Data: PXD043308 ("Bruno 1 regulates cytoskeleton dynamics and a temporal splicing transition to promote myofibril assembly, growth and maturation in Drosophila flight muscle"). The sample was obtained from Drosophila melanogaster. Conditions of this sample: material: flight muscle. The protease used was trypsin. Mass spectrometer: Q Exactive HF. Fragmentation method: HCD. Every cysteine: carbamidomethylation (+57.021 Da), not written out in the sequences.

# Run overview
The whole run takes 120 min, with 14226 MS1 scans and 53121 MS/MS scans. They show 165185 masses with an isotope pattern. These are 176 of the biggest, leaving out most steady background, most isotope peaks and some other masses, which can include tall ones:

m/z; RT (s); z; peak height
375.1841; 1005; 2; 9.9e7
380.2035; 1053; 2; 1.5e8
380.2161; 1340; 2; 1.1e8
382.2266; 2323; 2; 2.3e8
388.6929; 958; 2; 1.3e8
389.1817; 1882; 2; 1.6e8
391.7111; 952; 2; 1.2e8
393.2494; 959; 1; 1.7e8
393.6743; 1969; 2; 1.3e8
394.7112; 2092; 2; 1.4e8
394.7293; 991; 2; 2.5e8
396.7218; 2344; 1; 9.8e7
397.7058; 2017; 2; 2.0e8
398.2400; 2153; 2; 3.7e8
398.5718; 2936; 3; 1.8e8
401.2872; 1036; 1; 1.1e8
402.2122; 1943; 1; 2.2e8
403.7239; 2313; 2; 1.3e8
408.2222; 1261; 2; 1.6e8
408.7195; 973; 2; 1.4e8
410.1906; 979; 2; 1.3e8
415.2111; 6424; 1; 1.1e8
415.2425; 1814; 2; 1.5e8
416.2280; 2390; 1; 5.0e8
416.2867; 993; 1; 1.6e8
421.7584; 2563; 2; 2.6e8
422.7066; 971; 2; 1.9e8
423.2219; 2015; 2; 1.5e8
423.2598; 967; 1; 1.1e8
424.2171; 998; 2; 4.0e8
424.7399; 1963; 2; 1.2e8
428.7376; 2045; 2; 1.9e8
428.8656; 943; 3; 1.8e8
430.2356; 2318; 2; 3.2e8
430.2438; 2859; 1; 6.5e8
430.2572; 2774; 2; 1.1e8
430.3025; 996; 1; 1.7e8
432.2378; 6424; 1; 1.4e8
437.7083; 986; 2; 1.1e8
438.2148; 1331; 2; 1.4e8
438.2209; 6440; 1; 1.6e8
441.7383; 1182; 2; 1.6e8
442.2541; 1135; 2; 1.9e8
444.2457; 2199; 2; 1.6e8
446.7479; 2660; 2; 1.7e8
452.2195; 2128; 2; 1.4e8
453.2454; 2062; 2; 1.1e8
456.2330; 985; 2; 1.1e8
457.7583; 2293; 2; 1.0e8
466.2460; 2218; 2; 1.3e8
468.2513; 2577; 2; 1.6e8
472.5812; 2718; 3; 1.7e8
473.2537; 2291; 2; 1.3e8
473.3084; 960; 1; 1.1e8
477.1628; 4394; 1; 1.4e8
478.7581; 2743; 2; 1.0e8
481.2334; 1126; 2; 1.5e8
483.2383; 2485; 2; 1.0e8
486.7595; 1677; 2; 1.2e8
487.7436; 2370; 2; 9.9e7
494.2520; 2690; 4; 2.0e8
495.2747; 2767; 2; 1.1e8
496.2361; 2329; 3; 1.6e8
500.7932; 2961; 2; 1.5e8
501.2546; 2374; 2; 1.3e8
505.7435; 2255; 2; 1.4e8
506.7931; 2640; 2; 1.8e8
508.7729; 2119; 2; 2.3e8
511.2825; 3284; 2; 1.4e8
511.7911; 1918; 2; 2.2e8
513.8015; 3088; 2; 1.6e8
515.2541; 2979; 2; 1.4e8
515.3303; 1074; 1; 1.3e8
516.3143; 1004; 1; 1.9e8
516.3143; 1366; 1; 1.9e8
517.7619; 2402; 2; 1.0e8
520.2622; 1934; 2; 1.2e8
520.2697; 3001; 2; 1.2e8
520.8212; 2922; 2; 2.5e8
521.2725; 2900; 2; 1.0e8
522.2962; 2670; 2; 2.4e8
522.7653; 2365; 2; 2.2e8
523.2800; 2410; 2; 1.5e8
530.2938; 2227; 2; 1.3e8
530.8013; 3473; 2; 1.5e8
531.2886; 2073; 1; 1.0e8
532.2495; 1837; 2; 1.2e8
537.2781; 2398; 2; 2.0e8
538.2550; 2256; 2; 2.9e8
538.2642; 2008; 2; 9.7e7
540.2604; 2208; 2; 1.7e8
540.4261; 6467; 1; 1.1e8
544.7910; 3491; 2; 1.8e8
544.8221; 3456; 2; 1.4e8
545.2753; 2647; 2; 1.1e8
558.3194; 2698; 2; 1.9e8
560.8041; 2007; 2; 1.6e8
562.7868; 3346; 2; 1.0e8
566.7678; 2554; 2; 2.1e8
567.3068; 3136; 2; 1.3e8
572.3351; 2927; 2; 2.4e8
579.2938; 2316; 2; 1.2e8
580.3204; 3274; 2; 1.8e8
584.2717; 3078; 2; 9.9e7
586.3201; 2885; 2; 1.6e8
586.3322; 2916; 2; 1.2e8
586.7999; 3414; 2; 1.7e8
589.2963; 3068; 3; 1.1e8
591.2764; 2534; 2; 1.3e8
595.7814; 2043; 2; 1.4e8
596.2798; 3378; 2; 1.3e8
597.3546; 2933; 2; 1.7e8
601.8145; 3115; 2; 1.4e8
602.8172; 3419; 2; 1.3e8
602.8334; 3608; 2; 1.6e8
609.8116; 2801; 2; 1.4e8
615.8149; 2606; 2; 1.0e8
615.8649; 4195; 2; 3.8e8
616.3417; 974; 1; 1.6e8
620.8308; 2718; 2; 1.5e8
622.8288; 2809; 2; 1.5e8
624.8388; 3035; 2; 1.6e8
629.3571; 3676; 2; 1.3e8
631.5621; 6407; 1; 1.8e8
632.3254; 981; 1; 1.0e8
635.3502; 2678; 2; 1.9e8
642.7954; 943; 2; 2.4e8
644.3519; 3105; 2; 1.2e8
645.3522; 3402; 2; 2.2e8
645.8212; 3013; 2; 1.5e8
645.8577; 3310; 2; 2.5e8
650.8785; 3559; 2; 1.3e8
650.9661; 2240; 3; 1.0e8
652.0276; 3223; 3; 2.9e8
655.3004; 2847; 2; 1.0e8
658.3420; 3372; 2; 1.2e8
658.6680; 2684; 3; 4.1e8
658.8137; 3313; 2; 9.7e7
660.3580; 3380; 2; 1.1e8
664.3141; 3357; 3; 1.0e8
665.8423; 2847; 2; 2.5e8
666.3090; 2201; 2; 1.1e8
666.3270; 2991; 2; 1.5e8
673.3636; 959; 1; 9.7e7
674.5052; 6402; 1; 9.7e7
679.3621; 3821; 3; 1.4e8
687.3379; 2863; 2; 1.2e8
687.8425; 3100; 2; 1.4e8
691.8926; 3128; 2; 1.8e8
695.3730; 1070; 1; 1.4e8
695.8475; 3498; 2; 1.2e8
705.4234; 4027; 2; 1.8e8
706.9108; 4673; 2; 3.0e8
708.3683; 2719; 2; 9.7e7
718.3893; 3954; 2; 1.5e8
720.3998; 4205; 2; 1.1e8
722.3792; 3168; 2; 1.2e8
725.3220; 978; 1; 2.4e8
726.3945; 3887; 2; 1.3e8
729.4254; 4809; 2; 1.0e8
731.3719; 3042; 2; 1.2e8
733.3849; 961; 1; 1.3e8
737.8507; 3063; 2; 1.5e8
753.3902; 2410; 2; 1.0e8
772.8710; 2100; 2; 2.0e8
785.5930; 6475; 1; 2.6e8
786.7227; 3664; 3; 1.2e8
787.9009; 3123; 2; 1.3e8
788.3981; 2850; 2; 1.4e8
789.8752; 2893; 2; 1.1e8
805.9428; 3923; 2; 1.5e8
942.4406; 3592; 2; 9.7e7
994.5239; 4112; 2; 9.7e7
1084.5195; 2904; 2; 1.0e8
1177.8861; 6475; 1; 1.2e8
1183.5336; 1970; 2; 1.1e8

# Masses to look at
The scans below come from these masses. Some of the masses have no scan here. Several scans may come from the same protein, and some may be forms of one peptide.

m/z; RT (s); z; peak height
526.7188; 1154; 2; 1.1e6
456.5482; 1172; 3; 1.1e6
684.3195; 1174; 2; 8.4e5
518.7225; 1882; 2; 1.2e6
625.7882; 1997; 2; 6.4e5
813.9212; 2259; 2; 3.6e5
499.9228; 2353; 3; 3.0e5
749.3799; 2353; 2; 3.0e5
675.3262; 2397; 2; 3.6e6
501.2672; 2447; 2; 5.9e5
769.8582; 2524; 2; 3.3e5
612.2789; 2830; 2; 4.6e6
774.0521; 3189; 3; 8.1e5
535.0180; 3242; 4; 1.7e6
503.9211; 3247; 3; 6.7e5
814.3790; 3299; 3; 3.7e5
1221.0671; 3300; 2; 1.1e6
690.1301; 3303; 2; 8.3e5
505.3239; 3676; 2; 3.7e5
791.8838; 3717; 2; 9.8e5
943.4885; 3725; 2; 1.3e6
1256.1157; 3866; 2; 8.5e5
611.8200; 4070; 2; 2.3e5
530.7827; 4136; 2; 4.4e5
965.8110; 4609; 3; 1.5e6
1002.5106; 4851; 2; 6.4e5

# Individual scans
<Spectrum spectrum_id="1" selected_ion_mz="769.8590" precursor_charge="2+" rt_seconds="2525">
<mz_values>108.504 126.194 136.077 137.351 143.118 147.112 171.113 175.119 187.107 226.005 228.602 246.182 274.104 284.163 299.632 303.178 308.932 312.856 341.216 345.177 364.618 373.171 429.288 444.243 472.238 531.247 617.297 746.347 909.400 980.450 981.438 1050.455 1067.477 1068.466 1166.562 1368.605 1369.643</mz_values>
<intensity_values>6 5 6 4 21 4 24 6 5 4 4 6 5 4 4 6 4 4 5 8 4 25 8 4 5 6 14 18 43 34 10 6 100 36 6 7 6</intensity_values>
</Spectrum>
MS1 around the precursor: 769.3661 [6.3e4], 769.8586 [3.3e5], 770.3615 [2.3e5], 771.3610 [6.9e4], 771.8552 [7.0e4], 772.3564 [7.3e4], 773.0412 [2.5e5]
Peak annotations: 1067.48 y9, 909.40 y7, 980.45 y8, 373.17 b4, 171.11 b2, 143.12 a2, 746.35 y6, 617.30 y5, 345.18 a4, 1368.61 y12, 1166.56 y10, 175.12 y1, 1050.46 y9-NH3, 303.18 y2, 136.08 imm Y, 187.11 int(VS), 472.24 b5, 274.10 int(ASD), 444.24 a5
Candidate: VASDVSAYENAEQR, high
Protein: GH05406p (mRpS30, Q9VXP3)

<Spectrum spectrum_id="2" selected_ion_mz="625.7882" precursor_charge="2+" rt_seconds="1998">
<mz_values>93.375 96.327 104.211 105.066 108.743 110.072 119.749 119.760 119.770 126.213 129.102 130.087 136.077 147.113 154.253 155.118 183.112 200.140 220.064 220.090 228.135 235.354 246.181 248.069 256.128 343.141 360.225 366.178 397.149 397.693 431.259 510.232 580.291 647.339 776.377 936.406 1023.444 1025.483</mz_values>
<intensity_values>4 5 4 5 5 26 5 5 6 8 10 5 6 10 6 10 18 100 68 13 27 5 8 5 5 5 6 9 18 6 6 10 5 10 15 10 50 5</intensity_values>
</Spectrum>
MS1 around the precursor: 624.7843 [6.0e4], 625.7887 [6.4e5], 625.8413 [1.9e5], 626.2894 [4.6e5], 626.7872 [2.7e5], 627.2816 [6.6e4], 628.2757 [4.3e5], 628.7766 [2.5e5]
Peak annotations: 200.14 a2, 1023.44 y9, 228.14 b2, 776.38 y7, 647.34 y6, 129.10 y1-H2O, 147.11 y1, 936.41 y8, 246.18 y2, 360.23 y3, 431.26 y4, 248.07 int(SC), 130.09 y1-NH3
Candidate: NLSCEESANVK, high
Protein: Uncharacterized protein, isoform K (CG6448, M9PDE6)

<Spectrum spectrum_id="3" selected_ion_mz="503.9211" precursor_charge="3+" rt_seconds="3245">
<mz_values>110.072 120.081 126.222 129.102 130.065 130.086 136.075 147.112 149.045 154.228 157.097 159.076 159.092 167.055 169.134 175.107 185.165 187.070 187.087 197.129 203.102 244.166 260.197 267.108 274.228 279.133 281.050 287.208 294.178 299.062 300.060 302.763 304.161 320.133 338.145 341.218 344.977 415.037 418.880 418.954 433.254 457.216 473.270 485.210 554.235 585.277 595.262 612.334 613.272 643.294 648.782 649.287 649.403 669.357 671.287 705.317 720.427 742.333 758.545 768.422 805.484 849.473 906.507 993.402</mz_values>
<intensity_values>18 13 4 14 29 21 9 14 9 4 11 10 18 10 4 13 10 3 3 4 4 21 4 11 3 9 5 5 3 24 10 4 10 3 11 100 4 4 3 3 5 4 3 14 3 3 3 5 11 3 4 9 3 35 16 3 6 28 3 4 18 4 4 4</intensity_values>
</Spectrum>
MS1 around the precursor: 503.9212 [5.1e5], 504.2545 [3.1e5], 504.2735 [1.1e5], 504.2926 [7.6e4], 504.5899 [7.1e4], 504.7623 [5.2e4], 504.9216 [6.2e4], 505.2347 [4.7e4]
Peak annotations: 341.22 y3, 669.36 y7, 742.33 b6, 130.09 y1-NH3, 244.17 y2, 110.07 imm H, 159.09 imm W, 671.29 b5, 485.21 b4, 129.10 y1-H2O, 147.11 y1, 120.08 imm F, 267.11 b2, 157.10 int(VG), 338.15 b3, 612.33 y6, 768.42 y8, 457.22 a4, 585.28 b11++, 320.13 b3-H2O, 643.29 a5
Candidate: HEAFWAVGGVDPPK, high
Protein: GH05406p (mRpS30, Q9VXP3)

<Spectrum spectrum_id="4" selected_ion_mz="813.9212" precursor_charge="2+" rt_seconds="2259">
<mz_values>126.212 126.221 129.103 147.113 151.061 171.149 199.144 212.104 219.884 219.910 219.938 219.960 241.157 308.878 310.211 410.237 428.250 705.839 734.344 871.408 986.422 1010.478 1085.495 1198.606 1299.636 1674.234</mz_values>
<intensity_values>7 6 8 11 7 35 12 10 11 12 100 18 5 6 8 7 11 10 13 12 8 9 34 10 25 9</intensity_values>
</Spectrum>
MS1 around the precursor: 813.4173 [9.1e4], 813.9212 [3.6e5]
Peak annotations: 171.15 a2, 1085.50 y9, 1299.64 y11, 734.34 y6, 871.41 y7, 199.14 b2, 147.11 y1, 428.25 b4, 705.84 y12-NH3++, 1198.61 y10, 129.10 y1-H2O, 986.42 y8, 410.24 b4-H2O
Candidate: VVQTIVDHHYDATK with an M+1 precursor, high
Protein: a variant or close relative of Kazachoc, isoform G (kcc, A0A0B4LGD3)

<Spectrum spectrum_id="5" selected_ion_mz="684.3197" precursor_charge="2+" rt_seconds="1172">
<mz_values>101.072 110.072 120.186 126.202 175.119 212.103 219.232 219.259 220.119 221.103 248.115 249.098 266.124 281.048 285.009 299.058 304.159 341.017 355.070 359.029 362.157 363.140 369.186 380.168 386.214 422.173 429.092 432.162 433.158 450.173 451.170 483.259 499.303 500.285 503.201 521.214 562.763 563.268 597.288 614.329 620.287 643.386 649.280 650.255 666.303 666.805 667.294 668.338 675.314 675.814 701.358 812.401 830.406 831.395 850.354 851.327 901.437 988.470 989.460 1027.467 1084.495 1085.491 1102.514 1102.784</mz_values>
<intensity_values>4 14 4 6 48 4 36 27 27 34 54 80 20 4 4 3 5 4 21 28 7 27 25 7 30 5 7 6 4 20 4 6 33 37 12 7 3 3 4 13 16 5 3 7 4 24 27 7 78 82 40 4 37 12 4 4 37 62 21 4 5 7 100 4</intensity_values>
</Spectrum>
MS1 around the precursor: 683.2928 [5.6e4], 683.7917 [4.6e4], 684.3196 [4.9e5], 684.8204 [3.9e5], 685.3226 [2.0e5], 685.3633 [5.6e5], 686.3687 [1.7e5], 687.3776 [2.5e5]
Peak annotations: 1102.51 y10, 675.81 p-NH3++, 249.10 b2-NH3, 675.31 p-H2O++, 988.47 y9, 248.12 b2-H2O, 175.12 y1, 701.36 y6, 830.41 y7, 500.29 y4, 901.44 y8, 363.14 b3-NH3, 450.17 b4-NH3, 266.12 b2, 620.29 y11++, 110.07 imm H, 614.33 y5, 1085.49 y10-NH3, 362.16 b3-H2O, 521.21 b5-NH3, 380.17 b3, 650.26 b6-NH3, 483.26 y4-NH3, 1084.50 y10-H2O, 304.16 y2, 851.33 b8-NH3, 812.40 y7-H2O, 850.35 b8-H2O, 212.10 int(NP), 101.07 a1
Candidate: QHNSAESNPVER, high
Protein: GH05406p (mRpS30, Q9VXP3)

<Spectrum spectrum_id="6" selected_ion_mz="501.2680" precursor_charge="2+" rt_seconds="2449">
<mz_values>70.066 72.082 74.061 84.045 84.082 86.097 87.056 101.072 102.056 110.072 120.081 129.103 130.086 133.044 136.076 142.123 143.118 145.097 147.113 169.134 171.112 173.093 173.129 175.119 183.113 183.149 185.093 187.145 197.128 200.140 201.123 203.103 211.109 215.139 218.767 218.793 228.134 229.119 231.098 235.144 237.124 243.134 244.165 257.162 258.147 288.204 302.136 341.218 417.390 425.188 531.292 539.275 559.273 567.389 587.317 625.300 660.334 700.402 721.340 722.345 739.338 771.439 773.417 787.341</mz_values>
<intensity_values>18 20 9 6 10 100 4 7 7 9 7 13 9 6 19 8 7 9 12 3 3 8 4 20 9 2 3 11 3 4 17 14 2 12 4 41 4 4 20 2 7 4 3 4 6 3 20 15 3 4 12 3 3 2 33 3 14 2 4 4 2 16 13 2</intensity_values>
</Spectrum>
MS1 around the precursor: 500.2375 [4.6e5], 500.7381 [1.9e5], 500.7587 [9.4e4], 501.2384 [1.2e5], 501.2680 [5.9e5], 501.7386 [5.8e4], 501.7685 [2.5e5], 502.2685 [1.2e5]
Peak annotations: 86.10 imm L/I, 587.32 y5, 175.12 y1, 72.08 imm V, 302.14 b3, 231.10 b2, 70.07 imm P, 201.12 int(VE-CO), 771.44 y7, 203.10 a2, 74.06 a1, 102.06 imm E, 237.12 y4-NH3++, 84.05 imm E-H2O, 229.12 int(VE), 185.09 int(PS), 700.40 y6, 211.11 int(VE-H2O)
Candidate: TEALPSVER, fairly high
Protein: Uncharacterized protein, isoform K (CG6448, M9PDE6)

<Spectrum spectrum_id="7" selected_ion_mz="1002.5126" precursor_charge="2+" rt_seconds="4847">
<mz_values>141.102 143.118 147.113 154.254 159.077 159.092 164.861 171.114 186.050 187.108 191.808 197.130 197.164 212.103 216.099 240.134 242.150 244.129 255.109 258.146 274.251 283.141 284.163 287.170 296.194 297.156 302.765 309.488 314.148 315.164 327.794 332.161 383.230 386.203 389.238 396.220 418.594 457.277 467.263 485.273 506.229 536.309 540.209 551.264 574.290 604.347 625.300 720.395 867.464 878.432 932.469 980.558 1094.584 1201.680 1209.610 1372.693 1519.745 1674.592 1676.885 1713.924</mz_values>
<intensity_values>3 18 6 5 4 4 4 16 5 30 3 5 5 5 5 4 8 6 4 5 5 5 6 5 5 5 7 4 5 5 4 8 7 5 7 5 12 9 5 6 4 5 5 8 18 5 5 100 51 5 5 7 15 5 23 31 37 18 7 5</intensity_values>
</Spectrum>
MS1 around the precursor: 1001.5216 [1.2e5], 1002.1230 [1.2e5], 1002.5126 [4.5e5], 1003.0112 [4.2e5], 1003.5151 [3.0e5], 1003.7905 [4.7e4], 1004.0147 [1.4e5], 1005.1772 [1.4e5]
Peak annotations: 720.40 y6, 867.46 y7, 1519.75 y12, 1372.69 y11, 1209.61 y10, 574.29 int(PSFLE), 143.12 a2, 171.11 b2, 1094.58 y9, 457.28 a6, 332.16 int(FPS), 242.15 b3, 980.56 y8, 389.24 y3, 485.27 b6, 147.11 y1, 244.13 int(SGV), 258.15 y2-H2O, 314.15 int(FPS-H2O), 536.31 y4, 467.26 b6-H2O, 216.10 int(ASG), 540.21 int(FYDN), 386.20 b5, 506.23 int(YDNI), 159.08 int(AS)
Candidate: GLASGVFYDNIFPSFLEK, high
Protein: Kazachoc, isoform G (kcc, A0A0B4LGD3)

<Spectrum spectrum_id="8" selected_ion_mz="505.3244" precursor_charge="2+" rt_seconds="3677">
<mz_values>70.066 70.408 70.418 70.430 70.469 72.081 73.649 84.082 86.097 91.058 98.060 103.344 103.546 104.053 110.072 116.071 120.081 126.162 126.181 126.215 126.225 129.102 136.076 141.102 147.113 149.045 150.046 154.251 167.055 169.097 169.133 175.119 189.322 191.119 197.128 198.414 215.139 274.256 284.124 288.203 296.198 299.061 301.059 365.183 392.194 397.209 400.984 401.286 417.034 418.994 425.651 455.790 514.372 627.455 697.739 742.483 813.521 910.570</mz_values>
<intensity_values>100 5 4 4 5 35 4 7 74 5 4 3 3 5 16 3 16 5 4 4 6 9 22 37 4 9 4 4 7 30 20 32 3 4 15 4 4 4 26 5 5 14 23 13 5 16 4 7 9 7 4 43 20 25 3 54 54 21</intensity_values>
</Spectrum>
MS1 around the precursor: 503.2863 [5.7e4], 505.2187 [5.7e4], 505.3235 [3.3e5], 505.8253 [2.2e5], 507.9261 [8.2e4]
Peak annotations: 70.07 imm P, 86.10 imm L/I, 813.52 y7, 742.48 y6, 455.79 y8++, 141.10 int(PA-CO), 72.08 imm V, 175.12 y1, 169.10 int(PA), 284.12 int(PAD), 627.46 y5, 910.57 y8, 169.13 a2, 514.37 y4, 397.21 int(PADL), 197.13 b2, 365.18 b4-H2O, 401.29 y3, 288.20 y2
Candidate: VPADLILLR, fairly high; VPADILLLR, very low
Protein: Phospholipid-transporting ATPase (CG6263, Q9VK06)

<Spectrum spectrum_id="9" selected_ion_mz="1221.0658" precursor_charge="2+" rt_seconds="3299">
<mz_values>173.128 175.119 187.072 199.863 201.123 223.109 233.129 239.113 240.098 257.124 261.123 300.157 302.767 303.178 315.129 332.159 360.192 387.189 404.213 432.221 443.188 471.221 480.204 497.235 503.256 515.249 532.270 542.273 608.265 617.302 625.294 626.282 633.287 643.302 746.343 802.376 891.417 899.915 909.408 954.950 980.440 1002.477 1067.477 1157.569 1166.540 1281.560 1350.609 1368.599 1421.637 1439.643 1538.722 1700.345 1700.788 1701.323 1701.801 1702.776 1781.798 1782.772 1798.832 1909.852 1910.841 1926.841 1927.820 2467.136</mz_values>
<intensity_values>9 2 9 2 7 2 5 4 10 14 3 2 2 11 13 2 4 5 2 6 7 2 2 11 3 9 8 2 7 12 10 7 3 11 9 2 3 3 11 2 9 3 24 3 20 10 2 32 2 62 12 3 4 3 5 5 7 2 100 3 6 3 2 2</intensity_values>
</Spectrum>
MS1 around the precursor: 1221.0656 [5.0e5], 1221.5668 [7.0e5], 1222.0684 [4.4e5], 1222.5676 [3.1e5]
Relative to scan 1, the neutral mass is about 902.41 Da heavier. Shared peaks include scan 1's y2, y5, y6, y7, y8, y9, y10 and y12.
Peak annotations: 1798.83 y16, 1439.64 y13, 1368.60 y12, 1067.48 y9, 1166.54 y10, 257.12 int(QQ), 315.13 int(GEQ), 1538.72 y14, 617.30 y5, 643.30 b6, 909.41 y7, 497.24 b5-H2O, 303.18 y2, 1281.56 y11, 625.29 b6-H2O, 187.07 int(GE), 515.25 b5, 746.34 y6, 173.13 a2, 980.44 y8, 443.19 int(GEQQ), 626.28 b6-NH3, 201.12 b2, 1781.80 y16-NH3, 1910.84 y17-NH3 isotope, 432.22 y3, 233.13 int(PY-CO), 387.19 b4, 1701.80 y15, 360.19 int(PYV), 503.26 y4, 261.12 int(PY), 1909.85 y17-NH3, 1002.48 b9, 899.92 y16++, 633.29 int(PYVASD), 891.42 y16-NH3++, 175.12 y1, 1350.61 y12-H2O, 954.95 y17-H2O++, 300.16 int(IGE), 1421.64 y13-H2O
Candidate: SIGEQQPYVASDVSAYENAEQR, high
Protein: GH05406p (mRpS30, Q9VXP3)

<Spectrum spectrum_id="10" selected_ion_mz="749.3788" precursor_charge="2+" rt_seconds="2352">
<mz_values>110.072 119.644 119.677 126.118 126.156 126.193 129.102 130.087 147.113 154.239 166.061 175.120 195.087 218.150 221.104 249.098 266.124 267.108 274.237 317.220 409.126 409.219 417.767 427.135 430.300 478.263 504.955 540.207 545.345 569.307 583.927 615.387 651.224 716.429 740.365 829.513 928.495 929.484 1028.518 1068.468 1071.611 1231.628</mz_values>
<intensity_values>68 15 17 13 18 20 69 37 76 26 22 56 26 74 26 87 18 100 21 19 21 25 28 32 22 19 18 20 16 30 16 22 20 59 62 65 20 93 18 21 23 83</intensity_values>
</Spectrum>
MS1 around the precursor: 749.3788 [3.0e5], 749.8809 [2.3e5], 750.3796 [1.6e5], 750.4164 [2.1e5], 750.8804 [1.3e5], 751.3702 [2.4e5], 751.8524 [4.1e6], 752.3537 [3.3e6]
Peak annotations: 267.11 b2, 249.10 b2-H2O, 1231.63 y11, 147.11 y1, 218.15 y2, 129.10 y1-H2O, 110.07 imm H, 829.51 y8, 740.37 p-H2O++, 716.43 y7, 130.09 y1-NH3, 427.14 b3, 1071.61 y10, 615.39 y6, 430.30 y4, 409.13 b3-H2O, 1068.47 b9, 651.22 b5-H2O, 317.22 y3
Candidate: EHCNQLTGQLVAK, high
Protein: Uncharacterized protein, isoform K (CG6448, M9PDE6)

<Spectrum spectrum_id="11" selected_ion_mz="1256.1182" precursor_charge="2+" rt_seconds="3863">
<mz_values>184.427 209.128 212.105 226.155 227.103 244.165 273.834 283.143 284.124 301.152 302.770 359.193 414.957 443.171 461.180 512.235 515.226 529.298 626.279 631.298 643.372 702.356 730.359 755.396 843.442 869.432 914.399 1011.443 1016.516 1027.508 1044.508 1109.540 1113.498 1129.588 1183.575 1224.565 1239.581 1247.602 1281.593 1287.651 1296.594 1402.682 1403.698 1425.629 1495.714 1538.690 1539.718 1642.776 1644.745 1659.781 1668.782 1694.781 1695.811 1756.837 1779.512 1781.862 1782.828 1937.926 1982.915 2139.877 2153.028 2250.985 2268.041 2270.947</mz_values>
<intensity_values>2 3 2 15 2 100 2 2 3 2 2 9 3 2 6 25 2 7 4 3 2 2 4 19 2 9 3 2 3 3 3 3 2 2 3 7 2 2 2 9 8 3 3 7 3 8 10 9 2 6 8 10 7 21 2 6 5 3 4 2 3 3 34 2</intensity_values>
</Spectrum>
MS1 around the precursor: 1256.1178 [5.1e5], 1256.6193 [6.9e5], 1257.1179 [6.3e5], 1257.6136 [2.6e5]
Peak annotations: -
Candidate: not identified

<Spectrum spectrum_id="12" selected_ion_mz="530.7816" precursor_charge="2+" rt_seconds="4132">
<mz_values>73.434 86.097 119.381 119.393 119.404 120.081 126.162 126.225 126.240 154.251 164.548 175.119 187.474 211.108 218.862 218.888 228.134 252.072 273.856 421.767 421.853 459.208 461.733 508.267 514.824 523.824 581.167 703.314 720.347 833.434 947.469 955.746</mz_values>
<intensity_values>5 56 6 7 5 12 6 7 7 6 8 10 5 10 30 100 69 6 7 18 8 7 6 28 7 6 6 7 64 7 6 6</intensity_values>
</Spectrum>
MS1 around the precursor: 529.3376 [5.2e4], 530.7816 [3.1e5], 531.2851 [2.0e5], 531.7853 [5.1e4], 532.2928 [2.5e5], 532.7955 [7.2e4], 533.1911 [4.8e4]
Peak annotations: 228.13 b2, 720.35 y5, 86.10 imm L/I, 508.27 y3, 120.08 imm F, 211.11 b2-NH3, 175.12 y1, 703.31 y5-NH3, 833.43 y6, 947.47 y7
Candidate: LNIPDWFR, high
Protein: Uncharacterized protein, isoform K (CG6448, M9PDE6)

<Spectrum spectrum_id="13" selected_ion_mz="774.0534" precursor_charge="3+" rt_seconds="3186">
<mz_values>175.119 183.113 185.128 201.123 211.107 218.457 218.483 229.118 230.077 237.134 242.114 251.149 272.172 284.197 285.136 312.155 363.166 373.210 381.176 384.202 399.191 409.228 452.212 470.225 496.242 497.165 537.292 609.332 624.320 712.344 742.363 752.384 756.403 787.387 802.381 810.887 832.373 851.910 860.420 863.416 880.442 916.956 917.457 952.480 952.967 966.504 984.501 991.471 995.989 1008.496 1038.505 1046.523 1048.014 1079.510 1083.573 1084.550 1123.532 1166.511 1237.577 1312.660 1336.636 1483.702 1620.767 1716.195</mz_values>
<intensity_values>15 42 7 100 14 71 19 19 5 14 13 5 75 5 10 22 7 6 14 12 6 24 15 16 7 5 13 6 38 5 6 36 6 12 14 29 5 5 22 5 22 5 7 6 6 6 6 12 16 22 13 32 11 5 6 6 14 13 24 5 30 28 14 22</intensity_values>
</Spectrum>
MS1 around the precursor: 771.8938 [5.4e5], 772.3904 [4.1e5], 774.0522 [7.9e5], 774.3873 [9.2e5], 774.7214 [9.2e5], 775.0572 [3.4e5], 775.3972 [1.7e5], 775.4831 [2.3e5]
Peak annotations: 201.12 a2, 272.17 y2, 624.32 y5, 752.38 y6, 1046.52 y18++, 1336.64 y11, 810.89 y13++, 1483.70 y12, 1237.58 y10, 409.23 y3, 312.16 b3-H2O, 860.42 y14++, 880.44 y7, 1008.50 y8, 229.12 b2, 995.99 y17++, 470.23 b5-H2O, 175.12 y1, 802.38 y13-NH3++, 237.13 int(VH), 1123.53 y9, 211.11 b2-H2O, 1620.77 y13, 537.29 y4, 991.47 y8-NH3, 384.20 int(VHF), 285.14 int(HF), 185.13 int(AI), 917.46 y15++ isotope, 496.24 y8-NH3++, 373.21 int(TSAI), 984.50 b9, 952.48 y16++, 742.36 y12++, 1083.57 b10, 966.50 b9-H2O, 399.19 b4-H2O, 916.96 y15++, 712.34 b13-NH3++, 284.20 int(AIV), 851.91 y14-NH3++, 230.08 int(ND), 863.42 y7-NH3, 1312.66 b12
Candidate: EVTSAIVHFVNDQQQSQHPR, high
Protein: Uncharacterized protein, isoform K (CG6448, M9PDE6)

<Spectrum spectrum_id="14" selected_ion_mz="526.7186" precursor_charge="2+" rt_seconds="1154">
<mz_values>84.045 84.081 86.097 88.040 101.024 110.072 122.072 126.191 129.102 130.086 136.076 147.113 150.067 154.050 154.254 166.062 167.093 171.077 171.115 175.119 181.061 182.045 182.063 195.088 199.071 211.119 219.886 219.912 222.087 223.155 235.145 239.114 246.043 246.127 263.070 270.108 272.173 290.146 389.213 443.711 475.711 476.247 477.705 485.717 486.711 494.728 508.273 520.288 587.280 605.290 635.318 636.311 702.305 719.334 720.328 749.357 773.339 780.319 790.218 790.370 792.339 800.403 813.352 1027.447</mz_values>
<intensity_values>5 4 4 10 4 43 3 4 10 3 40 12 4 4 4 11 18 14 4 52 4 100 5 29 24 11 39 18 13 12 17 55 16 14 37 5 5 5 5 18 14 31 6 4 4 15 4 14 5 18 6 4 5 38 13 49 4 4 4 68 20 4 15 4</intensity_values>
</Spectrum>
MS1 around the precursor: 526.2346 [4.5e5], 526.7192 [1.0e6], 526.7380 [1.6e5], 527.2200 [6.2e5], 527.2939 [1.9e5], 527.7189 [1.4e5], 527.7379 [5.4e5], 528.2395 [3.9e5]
Peak annotations: 790.37 y7, 175.12 y1, 719.33 y6, 263.07 b2, 476.25 y4, 199.07 b2-CH4SO, 605.29 y5, 88.04 a1, 702.31 y6-NH3, 290.15 y2, 270.11 b3-CH4SO, 84.05 imm E-H2O, 587.28 y5-H2O, 389.21 y3, 773.34 y7-NH3
Candidate: DM[Oxidation]ANESVDR, high
Protein: GH05406p (mRpS30, Q9VXP3)

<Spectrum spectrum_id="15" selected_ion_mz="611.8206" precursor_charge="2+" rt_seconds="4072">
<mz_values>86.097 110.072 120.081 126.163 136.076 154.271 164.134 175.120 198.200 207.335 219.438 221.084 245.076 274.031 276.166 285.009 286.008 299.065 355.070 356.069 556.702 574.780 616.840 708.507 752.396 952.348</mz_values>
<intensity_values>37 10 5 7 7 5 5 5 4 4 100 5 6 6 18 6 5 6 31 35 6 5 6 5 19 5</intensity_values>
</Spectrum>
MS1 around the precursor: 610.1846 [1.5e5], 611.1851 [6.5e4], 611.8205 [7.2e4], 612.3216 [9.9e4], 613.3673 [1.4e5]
Peak annotations: 86.10 imm L/I, 752.40 y6, 276.17 y2, 245.08 b2, 120.08 imm F, 175.12 y1
Candidate: EDLITFIDTR, fairly high
Protein: GM21396p (tex, Q8MSF3)

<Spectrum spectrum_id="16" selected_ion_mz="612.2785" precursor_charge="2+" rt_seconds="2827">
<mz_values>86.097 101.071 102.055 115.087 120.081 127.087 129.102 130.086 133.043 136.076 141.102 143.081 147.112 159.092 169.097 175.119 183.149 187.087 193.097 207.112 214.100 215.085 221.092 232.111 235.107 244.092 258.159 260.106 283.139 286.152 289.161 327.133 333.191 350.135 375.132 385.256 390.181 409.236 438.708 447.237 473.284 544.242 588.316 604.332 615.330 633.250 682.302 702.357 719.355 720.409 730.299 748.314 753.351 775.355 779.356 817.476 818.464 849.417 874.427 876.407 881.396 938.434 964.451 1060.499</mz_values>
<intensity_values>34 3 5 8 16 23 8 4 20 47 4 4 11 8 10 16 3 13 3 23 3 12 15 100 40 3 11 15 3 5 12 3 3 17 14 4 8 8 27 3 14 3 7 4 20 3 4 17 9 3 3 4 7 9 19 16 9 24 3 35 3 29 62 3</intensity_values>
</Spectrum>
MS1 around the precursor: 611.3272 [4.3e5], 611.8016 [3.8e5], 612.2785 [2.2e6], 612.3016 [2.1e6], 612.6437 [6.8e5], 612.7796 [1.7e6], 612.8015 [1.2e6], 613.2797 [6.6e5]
Peak annotations: 232.11 a2, 964.45 y8, 86.10 imm L/I, 849.42 y7, 133.04 a1, 702.36 y6, 120.08 imm F, 175.12 y1, 260.11 b2, 375.13 b3, 473.28 y4, 588.32 y5
Candidate: CVDFNDNALR, high
Protein: GH05406p (mRpS30, Q9VXP3)

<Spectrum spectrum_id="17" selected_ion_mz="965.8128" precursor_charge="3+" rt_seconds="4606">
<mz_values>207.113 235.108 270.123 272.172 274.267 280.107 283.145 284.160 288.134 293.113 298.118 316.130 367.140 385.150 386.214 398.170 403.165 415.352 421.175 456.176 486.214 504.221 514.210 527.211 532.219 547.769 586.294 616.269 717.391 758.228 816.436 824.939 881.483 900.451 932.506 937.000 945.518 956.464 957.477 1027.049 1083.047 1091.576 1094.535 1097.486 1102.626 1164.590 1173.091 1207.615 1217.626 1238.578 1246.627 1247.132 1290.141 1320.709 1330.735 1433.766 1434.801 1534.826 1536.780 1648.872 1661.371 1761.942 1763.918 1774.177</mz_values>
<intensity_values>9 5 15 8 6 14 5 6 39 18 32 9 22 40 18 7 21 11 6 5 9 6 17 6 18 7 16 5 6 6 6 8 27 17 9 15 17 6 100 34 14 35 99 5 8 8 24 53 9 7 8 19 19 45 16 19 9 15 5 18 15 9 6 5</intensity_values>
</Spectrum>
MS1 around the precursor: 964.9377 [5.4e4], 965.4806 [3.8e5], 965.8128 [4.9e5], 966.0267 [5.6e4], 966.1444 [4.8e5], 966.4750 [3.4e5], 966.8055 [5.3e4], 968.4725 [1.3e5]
Peak annotations: 957.48 y9, 1094.54 y10, 1207.62 y11, 1320.71 y12, 385.15 b3-H2O, 288.13 a2, 1091.58 y19++, 1027.05 y18++, 298.12 b2-H2O, 881.48 y16++, 1173.09 y20++, 403.17 b3, 1290.14 y22++, 1247.13 y21++ isotope, 1433.77 y13, 293.11 int(YE), 532.22 b4-H2O, 1648.87 y15, 386.21 y3, 900.45 y8, 945.52 y17++, 586.29 y5, 937.00 y17-NH3++, 1534.83 y14, 1083.05 y19-NH3++, 316.13 b2, 1761.94 y16, 207.11 int(SF-CO), 1246.63 y21++, 272.17 y2, 824.94 y15++, 1164.59 y20-NH3++, 547.77 y10++, 398.17 int(SFY), 717.39 y13++, 816.44 y15-NH3++, 527.21 int(SFYE), 456.18 int(YEY), 235.11 int(SF)
Candidate: EWSFYEYQLNTLLLHGTNVAENPR with an M+1 precursor, high
Protein: GH05406p (mRpS30, Q9VXP3)

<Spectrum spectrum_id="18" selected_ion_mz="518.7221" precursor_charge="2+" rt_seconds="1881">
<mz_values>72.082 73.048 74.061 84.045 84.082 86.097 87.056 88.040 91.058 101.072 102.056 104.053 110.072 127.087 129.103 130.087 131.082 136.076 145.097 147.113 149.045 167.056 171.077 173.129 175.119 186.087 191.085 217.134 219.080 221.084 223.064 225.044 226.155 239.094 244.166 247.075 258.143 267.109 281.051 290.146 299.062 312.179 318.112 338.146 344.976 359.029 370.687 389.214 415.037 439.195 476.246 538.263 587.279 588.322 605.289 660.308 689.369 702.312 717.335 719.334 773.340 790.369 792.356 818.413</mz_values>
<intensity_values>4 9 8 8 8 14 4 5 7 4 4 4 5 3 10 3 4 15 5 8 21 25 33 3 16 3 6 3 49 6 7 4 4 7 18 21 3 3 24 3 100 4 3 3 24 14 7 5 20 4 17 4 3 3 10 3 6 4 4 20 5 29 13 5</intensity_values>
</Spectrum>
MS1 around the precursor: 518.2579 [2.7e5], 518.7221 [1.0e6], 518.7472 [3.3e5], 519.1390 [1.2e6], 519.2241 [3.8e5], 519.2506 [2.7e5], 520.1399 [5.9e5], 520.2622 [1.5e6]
Compared with scan 14, the neutral mass is about 15.99 Da lighter. The peaks in common include scan 14's y1, y2, y3, y4, y5, y6 and y7. Moved by the same mass: that scan's b2 to 247.08.
Peak annotations: 219.08 a2, 790.37 y7, 247.08 b2, 719.33 y6, 476.25 y4, 175.12 y1, 605.29 y5, 84.05 imm E-H2O, 389.21 y3, 773.34 y7-NH3, 88.04 a1, 72.08 imm V, 702.31 y6-NH3, 104.05 imm M, 102.06 imm E, 87.06 imm N, 318.11 b3, 290.15 y2, 587.28 y5-H2O
Candidate: DMANESVDR, high
Protein: GH05406p (mRpS30, Q9VXP3)

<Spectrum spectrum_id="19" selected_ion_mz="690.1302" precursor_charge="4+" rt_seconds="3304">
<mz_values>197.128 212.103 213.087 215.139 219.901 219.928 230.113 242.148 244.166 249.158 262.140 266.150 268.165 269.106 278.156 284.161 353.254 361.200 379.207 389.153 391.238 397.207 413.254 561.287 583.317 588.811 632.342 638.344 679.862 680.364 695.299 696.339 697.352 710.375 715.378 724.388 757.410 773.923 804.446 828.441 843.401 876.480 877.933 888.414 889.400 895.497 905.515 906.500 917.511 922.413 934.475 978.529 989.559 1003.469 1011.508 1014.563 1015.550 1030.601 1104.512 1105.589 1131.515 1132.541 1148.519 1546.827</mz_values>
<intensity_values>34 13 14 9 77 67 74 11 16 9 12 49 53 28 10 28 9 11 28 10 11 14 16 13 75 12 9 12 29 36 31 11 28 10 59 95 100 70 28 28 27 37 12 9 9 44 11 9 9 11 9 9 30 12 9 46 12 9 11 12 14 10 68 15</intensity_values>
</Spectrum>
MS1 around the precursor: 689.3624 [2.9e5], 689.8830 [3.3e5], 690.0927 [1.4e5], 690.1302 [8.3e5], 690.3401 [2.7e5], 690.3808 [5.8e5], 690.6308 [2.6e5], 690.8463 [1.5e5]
Peak annotations: 757.41 y7, 724.39 b15++, 773.92 b16++, 715.38 b15-H2O++, 268.17 int(AVP), 266.15 int(PVS-H2O), 1014.56 y10, 680.36 b14-NH3++, 679.86 b14-H2O++, 828.44 y8, 284.16 int(PVS), 379.21 b4, 1546.83 b16, 397.21 int(PVAE), 561.29 y5, 638.34 b13++, 262.14 y2, 588.81 b12++, 242.15 b3, 361.20 b4-H2O, 906.50 b19-H2O++
Candidate: LAGHGDATRPTVVTAVPVSVAPVAEVDK with an M+1 precursor, fairly high
Protein: Uncharacterized protein, isoform K (CG6448, M9PDE6)

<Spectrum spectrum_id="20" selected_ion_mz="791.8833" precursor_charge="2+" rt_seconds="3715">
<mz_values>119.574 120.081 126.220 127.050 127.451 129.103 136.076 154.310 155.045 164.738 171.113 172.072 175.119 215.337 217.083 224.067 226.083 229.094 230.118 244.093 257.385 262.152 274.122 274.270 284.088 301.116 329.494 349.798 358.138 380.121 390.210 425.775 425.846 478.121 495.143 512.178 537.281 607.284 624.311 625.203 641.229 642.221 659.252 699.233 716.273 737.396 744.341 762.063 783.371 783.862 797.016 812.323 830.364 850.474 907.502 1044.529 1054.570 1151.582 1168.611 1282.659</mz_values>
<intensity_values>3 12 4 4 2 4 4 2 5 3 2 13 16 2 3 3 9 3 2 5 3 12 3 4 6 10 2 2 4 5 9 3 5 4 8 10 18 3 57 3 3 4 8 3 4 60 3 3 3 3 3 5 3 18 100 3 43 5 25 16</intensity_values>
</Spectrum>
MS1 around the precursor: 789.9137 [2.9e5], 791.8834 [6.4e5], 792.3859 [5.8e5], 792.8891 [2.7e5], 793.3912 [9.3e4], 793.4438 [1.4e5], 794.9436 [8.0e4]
Peak annotations: 907.50 y8, 737.40 y6, 624.31 y5, 1054.57 y9, 1168.61 y10, 537.28 y4, 850.47 y7, 1282.66 y11, 175.12 y1, 172.07 b2, 262.15 y2, 120.08 imm F, 512.18 b5-NH3, 301.12 b3, 390.21 y3, 226.08 int(NE-H2O), 284.09 b3-NH3, 155.05 b2-NH3, 244.09 int(NE), 1151.58 y10-NH3, 358.14 int(NEN), 783.37 p-NH3++, 607.28 y5-NH3, 229.09 int(NN), 171.11 int(GL)
Candidate: GNENNFGLLSFQSR, high
Protein: GH05406p (mRpS30, Q9VXP3)

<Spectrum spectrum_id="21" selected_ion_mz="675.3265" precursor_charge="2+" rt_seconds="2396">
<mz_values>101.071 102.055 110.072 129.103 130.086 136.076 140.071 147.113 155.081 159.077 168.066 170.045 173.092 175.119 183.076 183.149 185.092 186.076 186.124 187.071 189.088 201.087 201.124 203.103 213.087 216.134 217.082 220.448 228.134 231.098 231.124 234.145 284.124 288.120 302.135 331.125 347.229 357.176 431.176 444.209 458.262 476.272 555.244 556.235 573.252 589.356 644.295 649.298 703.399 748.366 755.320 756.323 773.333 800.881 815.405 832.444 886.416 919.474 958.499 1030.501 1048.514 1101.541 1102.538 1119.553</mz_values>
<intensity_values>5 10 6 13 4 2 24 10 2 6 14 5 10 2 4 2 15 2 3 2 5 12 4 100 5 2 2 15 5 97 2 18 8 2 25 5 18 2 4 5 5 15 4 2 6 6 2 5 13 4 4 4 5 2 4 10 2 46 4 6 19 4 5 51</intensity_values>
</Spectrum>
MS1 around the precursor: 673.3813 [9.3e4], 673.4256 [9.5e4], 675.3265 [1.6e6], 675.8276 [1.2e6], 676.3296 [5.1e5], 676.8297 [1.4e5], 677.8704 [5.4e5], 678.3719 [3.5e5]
Peak annotations: 203.10 a2, 231.10 b2, 1119.55 y10, 919.47 y8, 302.14 b3, 1048.51 y9, 234.15 y2, 347.23 y3, 476.27 y4, 129.10 y1-H2O, 703.40 y6, 201.09 int(EA), 147.11 y1, 173.09 int(EA-CO), 832.44 y7, 102.06 imm E, 284.12 b3-H2O, 589.36 y5, 1030.50 y9-H2O, 189.09 int(ES-CO), 213.09 b2-H2O, 331.13 int(SEN), 458.26 y4-H2O, 1102.54 y10-H2O isotope, 228.13 int(NL), 444.21 int(SENL), 201.12 int(LS), 1101.54 y10-H2O, 183.08 int(EA-H2O), 130.09 y1-NH3, 431.18 b4, 288.12 int(AES), 216.13 y2-H2O, 217.08 int(ES), 357.18 int(ENL)
Candidate: TEAESENLELSK, high
Protein: GH05406p (mRpS30, Q9VXP3)

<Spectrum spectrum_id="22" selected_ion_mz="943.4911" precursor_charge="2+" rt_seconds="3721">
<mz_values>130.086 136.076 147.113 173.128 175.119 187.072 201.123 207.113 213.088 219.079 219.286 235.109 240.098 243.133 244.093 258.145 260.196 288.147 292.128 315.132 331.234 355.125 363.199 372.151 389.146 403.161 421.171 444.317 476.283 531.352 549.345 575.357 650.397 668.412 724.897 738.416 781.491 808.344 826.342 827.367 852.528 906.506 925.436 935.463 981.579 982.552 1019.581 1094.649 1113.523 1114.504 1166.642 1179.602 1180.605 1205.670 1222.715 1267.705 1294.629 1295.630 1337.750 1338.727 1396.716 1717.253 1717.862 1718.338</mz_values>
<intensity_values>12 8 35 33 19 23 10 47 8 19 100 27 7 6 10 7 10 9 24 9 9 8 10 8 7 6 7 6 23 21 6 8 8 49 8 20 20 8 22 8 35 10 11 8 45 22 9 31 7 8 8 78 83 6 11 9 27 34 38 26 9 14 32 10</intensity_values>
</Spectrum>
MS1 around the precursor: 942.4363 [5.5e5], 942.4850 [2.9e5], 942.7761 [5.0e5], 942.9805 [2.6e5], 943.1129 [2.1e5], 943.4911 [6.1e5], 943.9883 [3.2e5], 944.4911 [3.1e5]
Peak annotations: 668.41 y6, 207.11 a2, 981.58 y9, 1337.75 y12, 147.11 y1, 852.53 y8, 1094.65 y10, 235.11 b2, 292.13 b3, 531.35 y5, 781.49 y7, 130.09 y1-NH3, 1222.72 y11, 260.20 y2, 315.13 int(GEQ), 331.23 y3, 650.40 y6-H2O, 372.15 int(QDQ), 724.90 y13-NH3++, 421.17 b4, 403.16 b4-H2O, 444.32 y4, 1205.67 y11-NH3
Candidate: SFGEQDQLEALHSLAIK, high
Protein: GH05406p (mRpS30, Q9VXP3)
Further peaks fit a co-eluting peptide: HPASNFGDVSTFGNVDPTNEYVISTR, charge 3, m/z 942.11; its peaks: 175.12 y1, 363.20 y3, 476.28 y4, 738.42 y6, 826.34 b8, 1179.60 y10, 1294.63 y11

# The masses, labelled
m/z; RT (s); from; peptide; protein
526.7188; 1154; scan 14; DM[Oxidation]ANESVDR; mRpS30
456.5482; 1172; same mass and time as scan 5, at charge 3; QHNSAESNPVER; mRpS30
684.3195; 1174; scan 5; QHNSAESNPVER; mRpS30
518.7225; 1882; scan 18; DMANESVDR; mRpS30
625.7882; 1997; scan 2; NLSCEESANVK; Uncharacterized protein, isoform K (M9PDE6)
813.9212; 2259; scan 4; VVQTIVDHHYDATK with an M+1 precursor; a variant or close relative of kcc
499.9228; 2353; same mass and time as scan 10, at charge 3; EHCNQLTGQLVAK; Uncharacterized protein, isoform K (M9PDE6)
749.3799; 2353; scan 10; EHCNQLTGQLVAK; Uncharacterized protein, isoform K (M9PDE6)
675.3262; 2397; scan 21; TEAESENLELSK; mRpS30
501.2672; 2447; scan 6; TEALPSVER; Uncharacterized protein, isoform K (M9PDE6)
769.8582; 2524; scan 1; VASDVSAYENAEQR; mRpS30
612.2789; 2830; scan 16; CVDFNDNALR; mRpS30
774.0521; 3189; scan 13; EVTSAIVHFVNDQQQSQHPR; Uncharacterized protein, isoform K (M9PDE6)
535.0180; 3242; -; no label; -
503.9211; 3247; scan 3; HEAFWAVGGVDPPK; mRpS30
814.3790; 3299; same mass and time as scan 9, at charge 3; SIGEQQPYVASDVSAYENAEQR; mRpS30
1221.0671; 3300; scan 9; SIGEQQPYVASDVSAYENAEQR; mRpS30
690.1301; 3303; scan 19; LAGHGDATRPTVVTAVPVSVAPVAEVDK with an M+1 precursor; Uncharacterized protein, isoform K (M9PDE6)
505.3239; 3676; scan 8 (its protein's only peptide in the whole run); VPADLILLR; Phospholipid-transporting ATPase (Q9VK06) (rests on one peptide)
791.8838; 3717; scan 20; GNENNFGLLSFQSR; mRpS30
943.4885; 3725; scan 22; SFGEQDQLEALHSLAIK; mRpS30
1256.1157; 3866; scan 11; no label; -
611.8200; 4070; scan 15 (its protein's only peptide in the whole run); EDLITFIDTR; tex (rests on one peptide)
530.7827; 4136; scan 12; LNIPDWFR; Uncharacterized protein, isoform K (M9PDE6)
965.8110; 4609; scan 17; EWSFYEYQLNTLLLHGTNVAENPR with an M+1 precursor; mRpS30
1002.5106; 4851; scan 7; GLASGVFYDNIFPSFLEK; kcc

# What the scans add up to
- Scans 1, 3, 5, 9, 14, 16, 17, 18, 20, 21 and 22: 10 peptides of GH05406p (mRpS30, Q9VXP3). These scans cover residues 158-169, 207-220, 234-242, 265-276, 307-320, 329-345, 381-404, 426-435 and 450-471 of its 557 residues.
- Scans 2, 6, 10, 12, 13 and 19: 6 peptides of Uncharacterized protein, isoform K (CG6448, M9PDE6). These scans cover residues 943-953, 1203-1224, 1251-1278, 1397-1404 and 1607-1626 of its 2190 residues.
- Scans 4 and 7: 2 peptides of Kazachoc, isoform G (kcc, A0A0B4LGD3) or of its close relatives.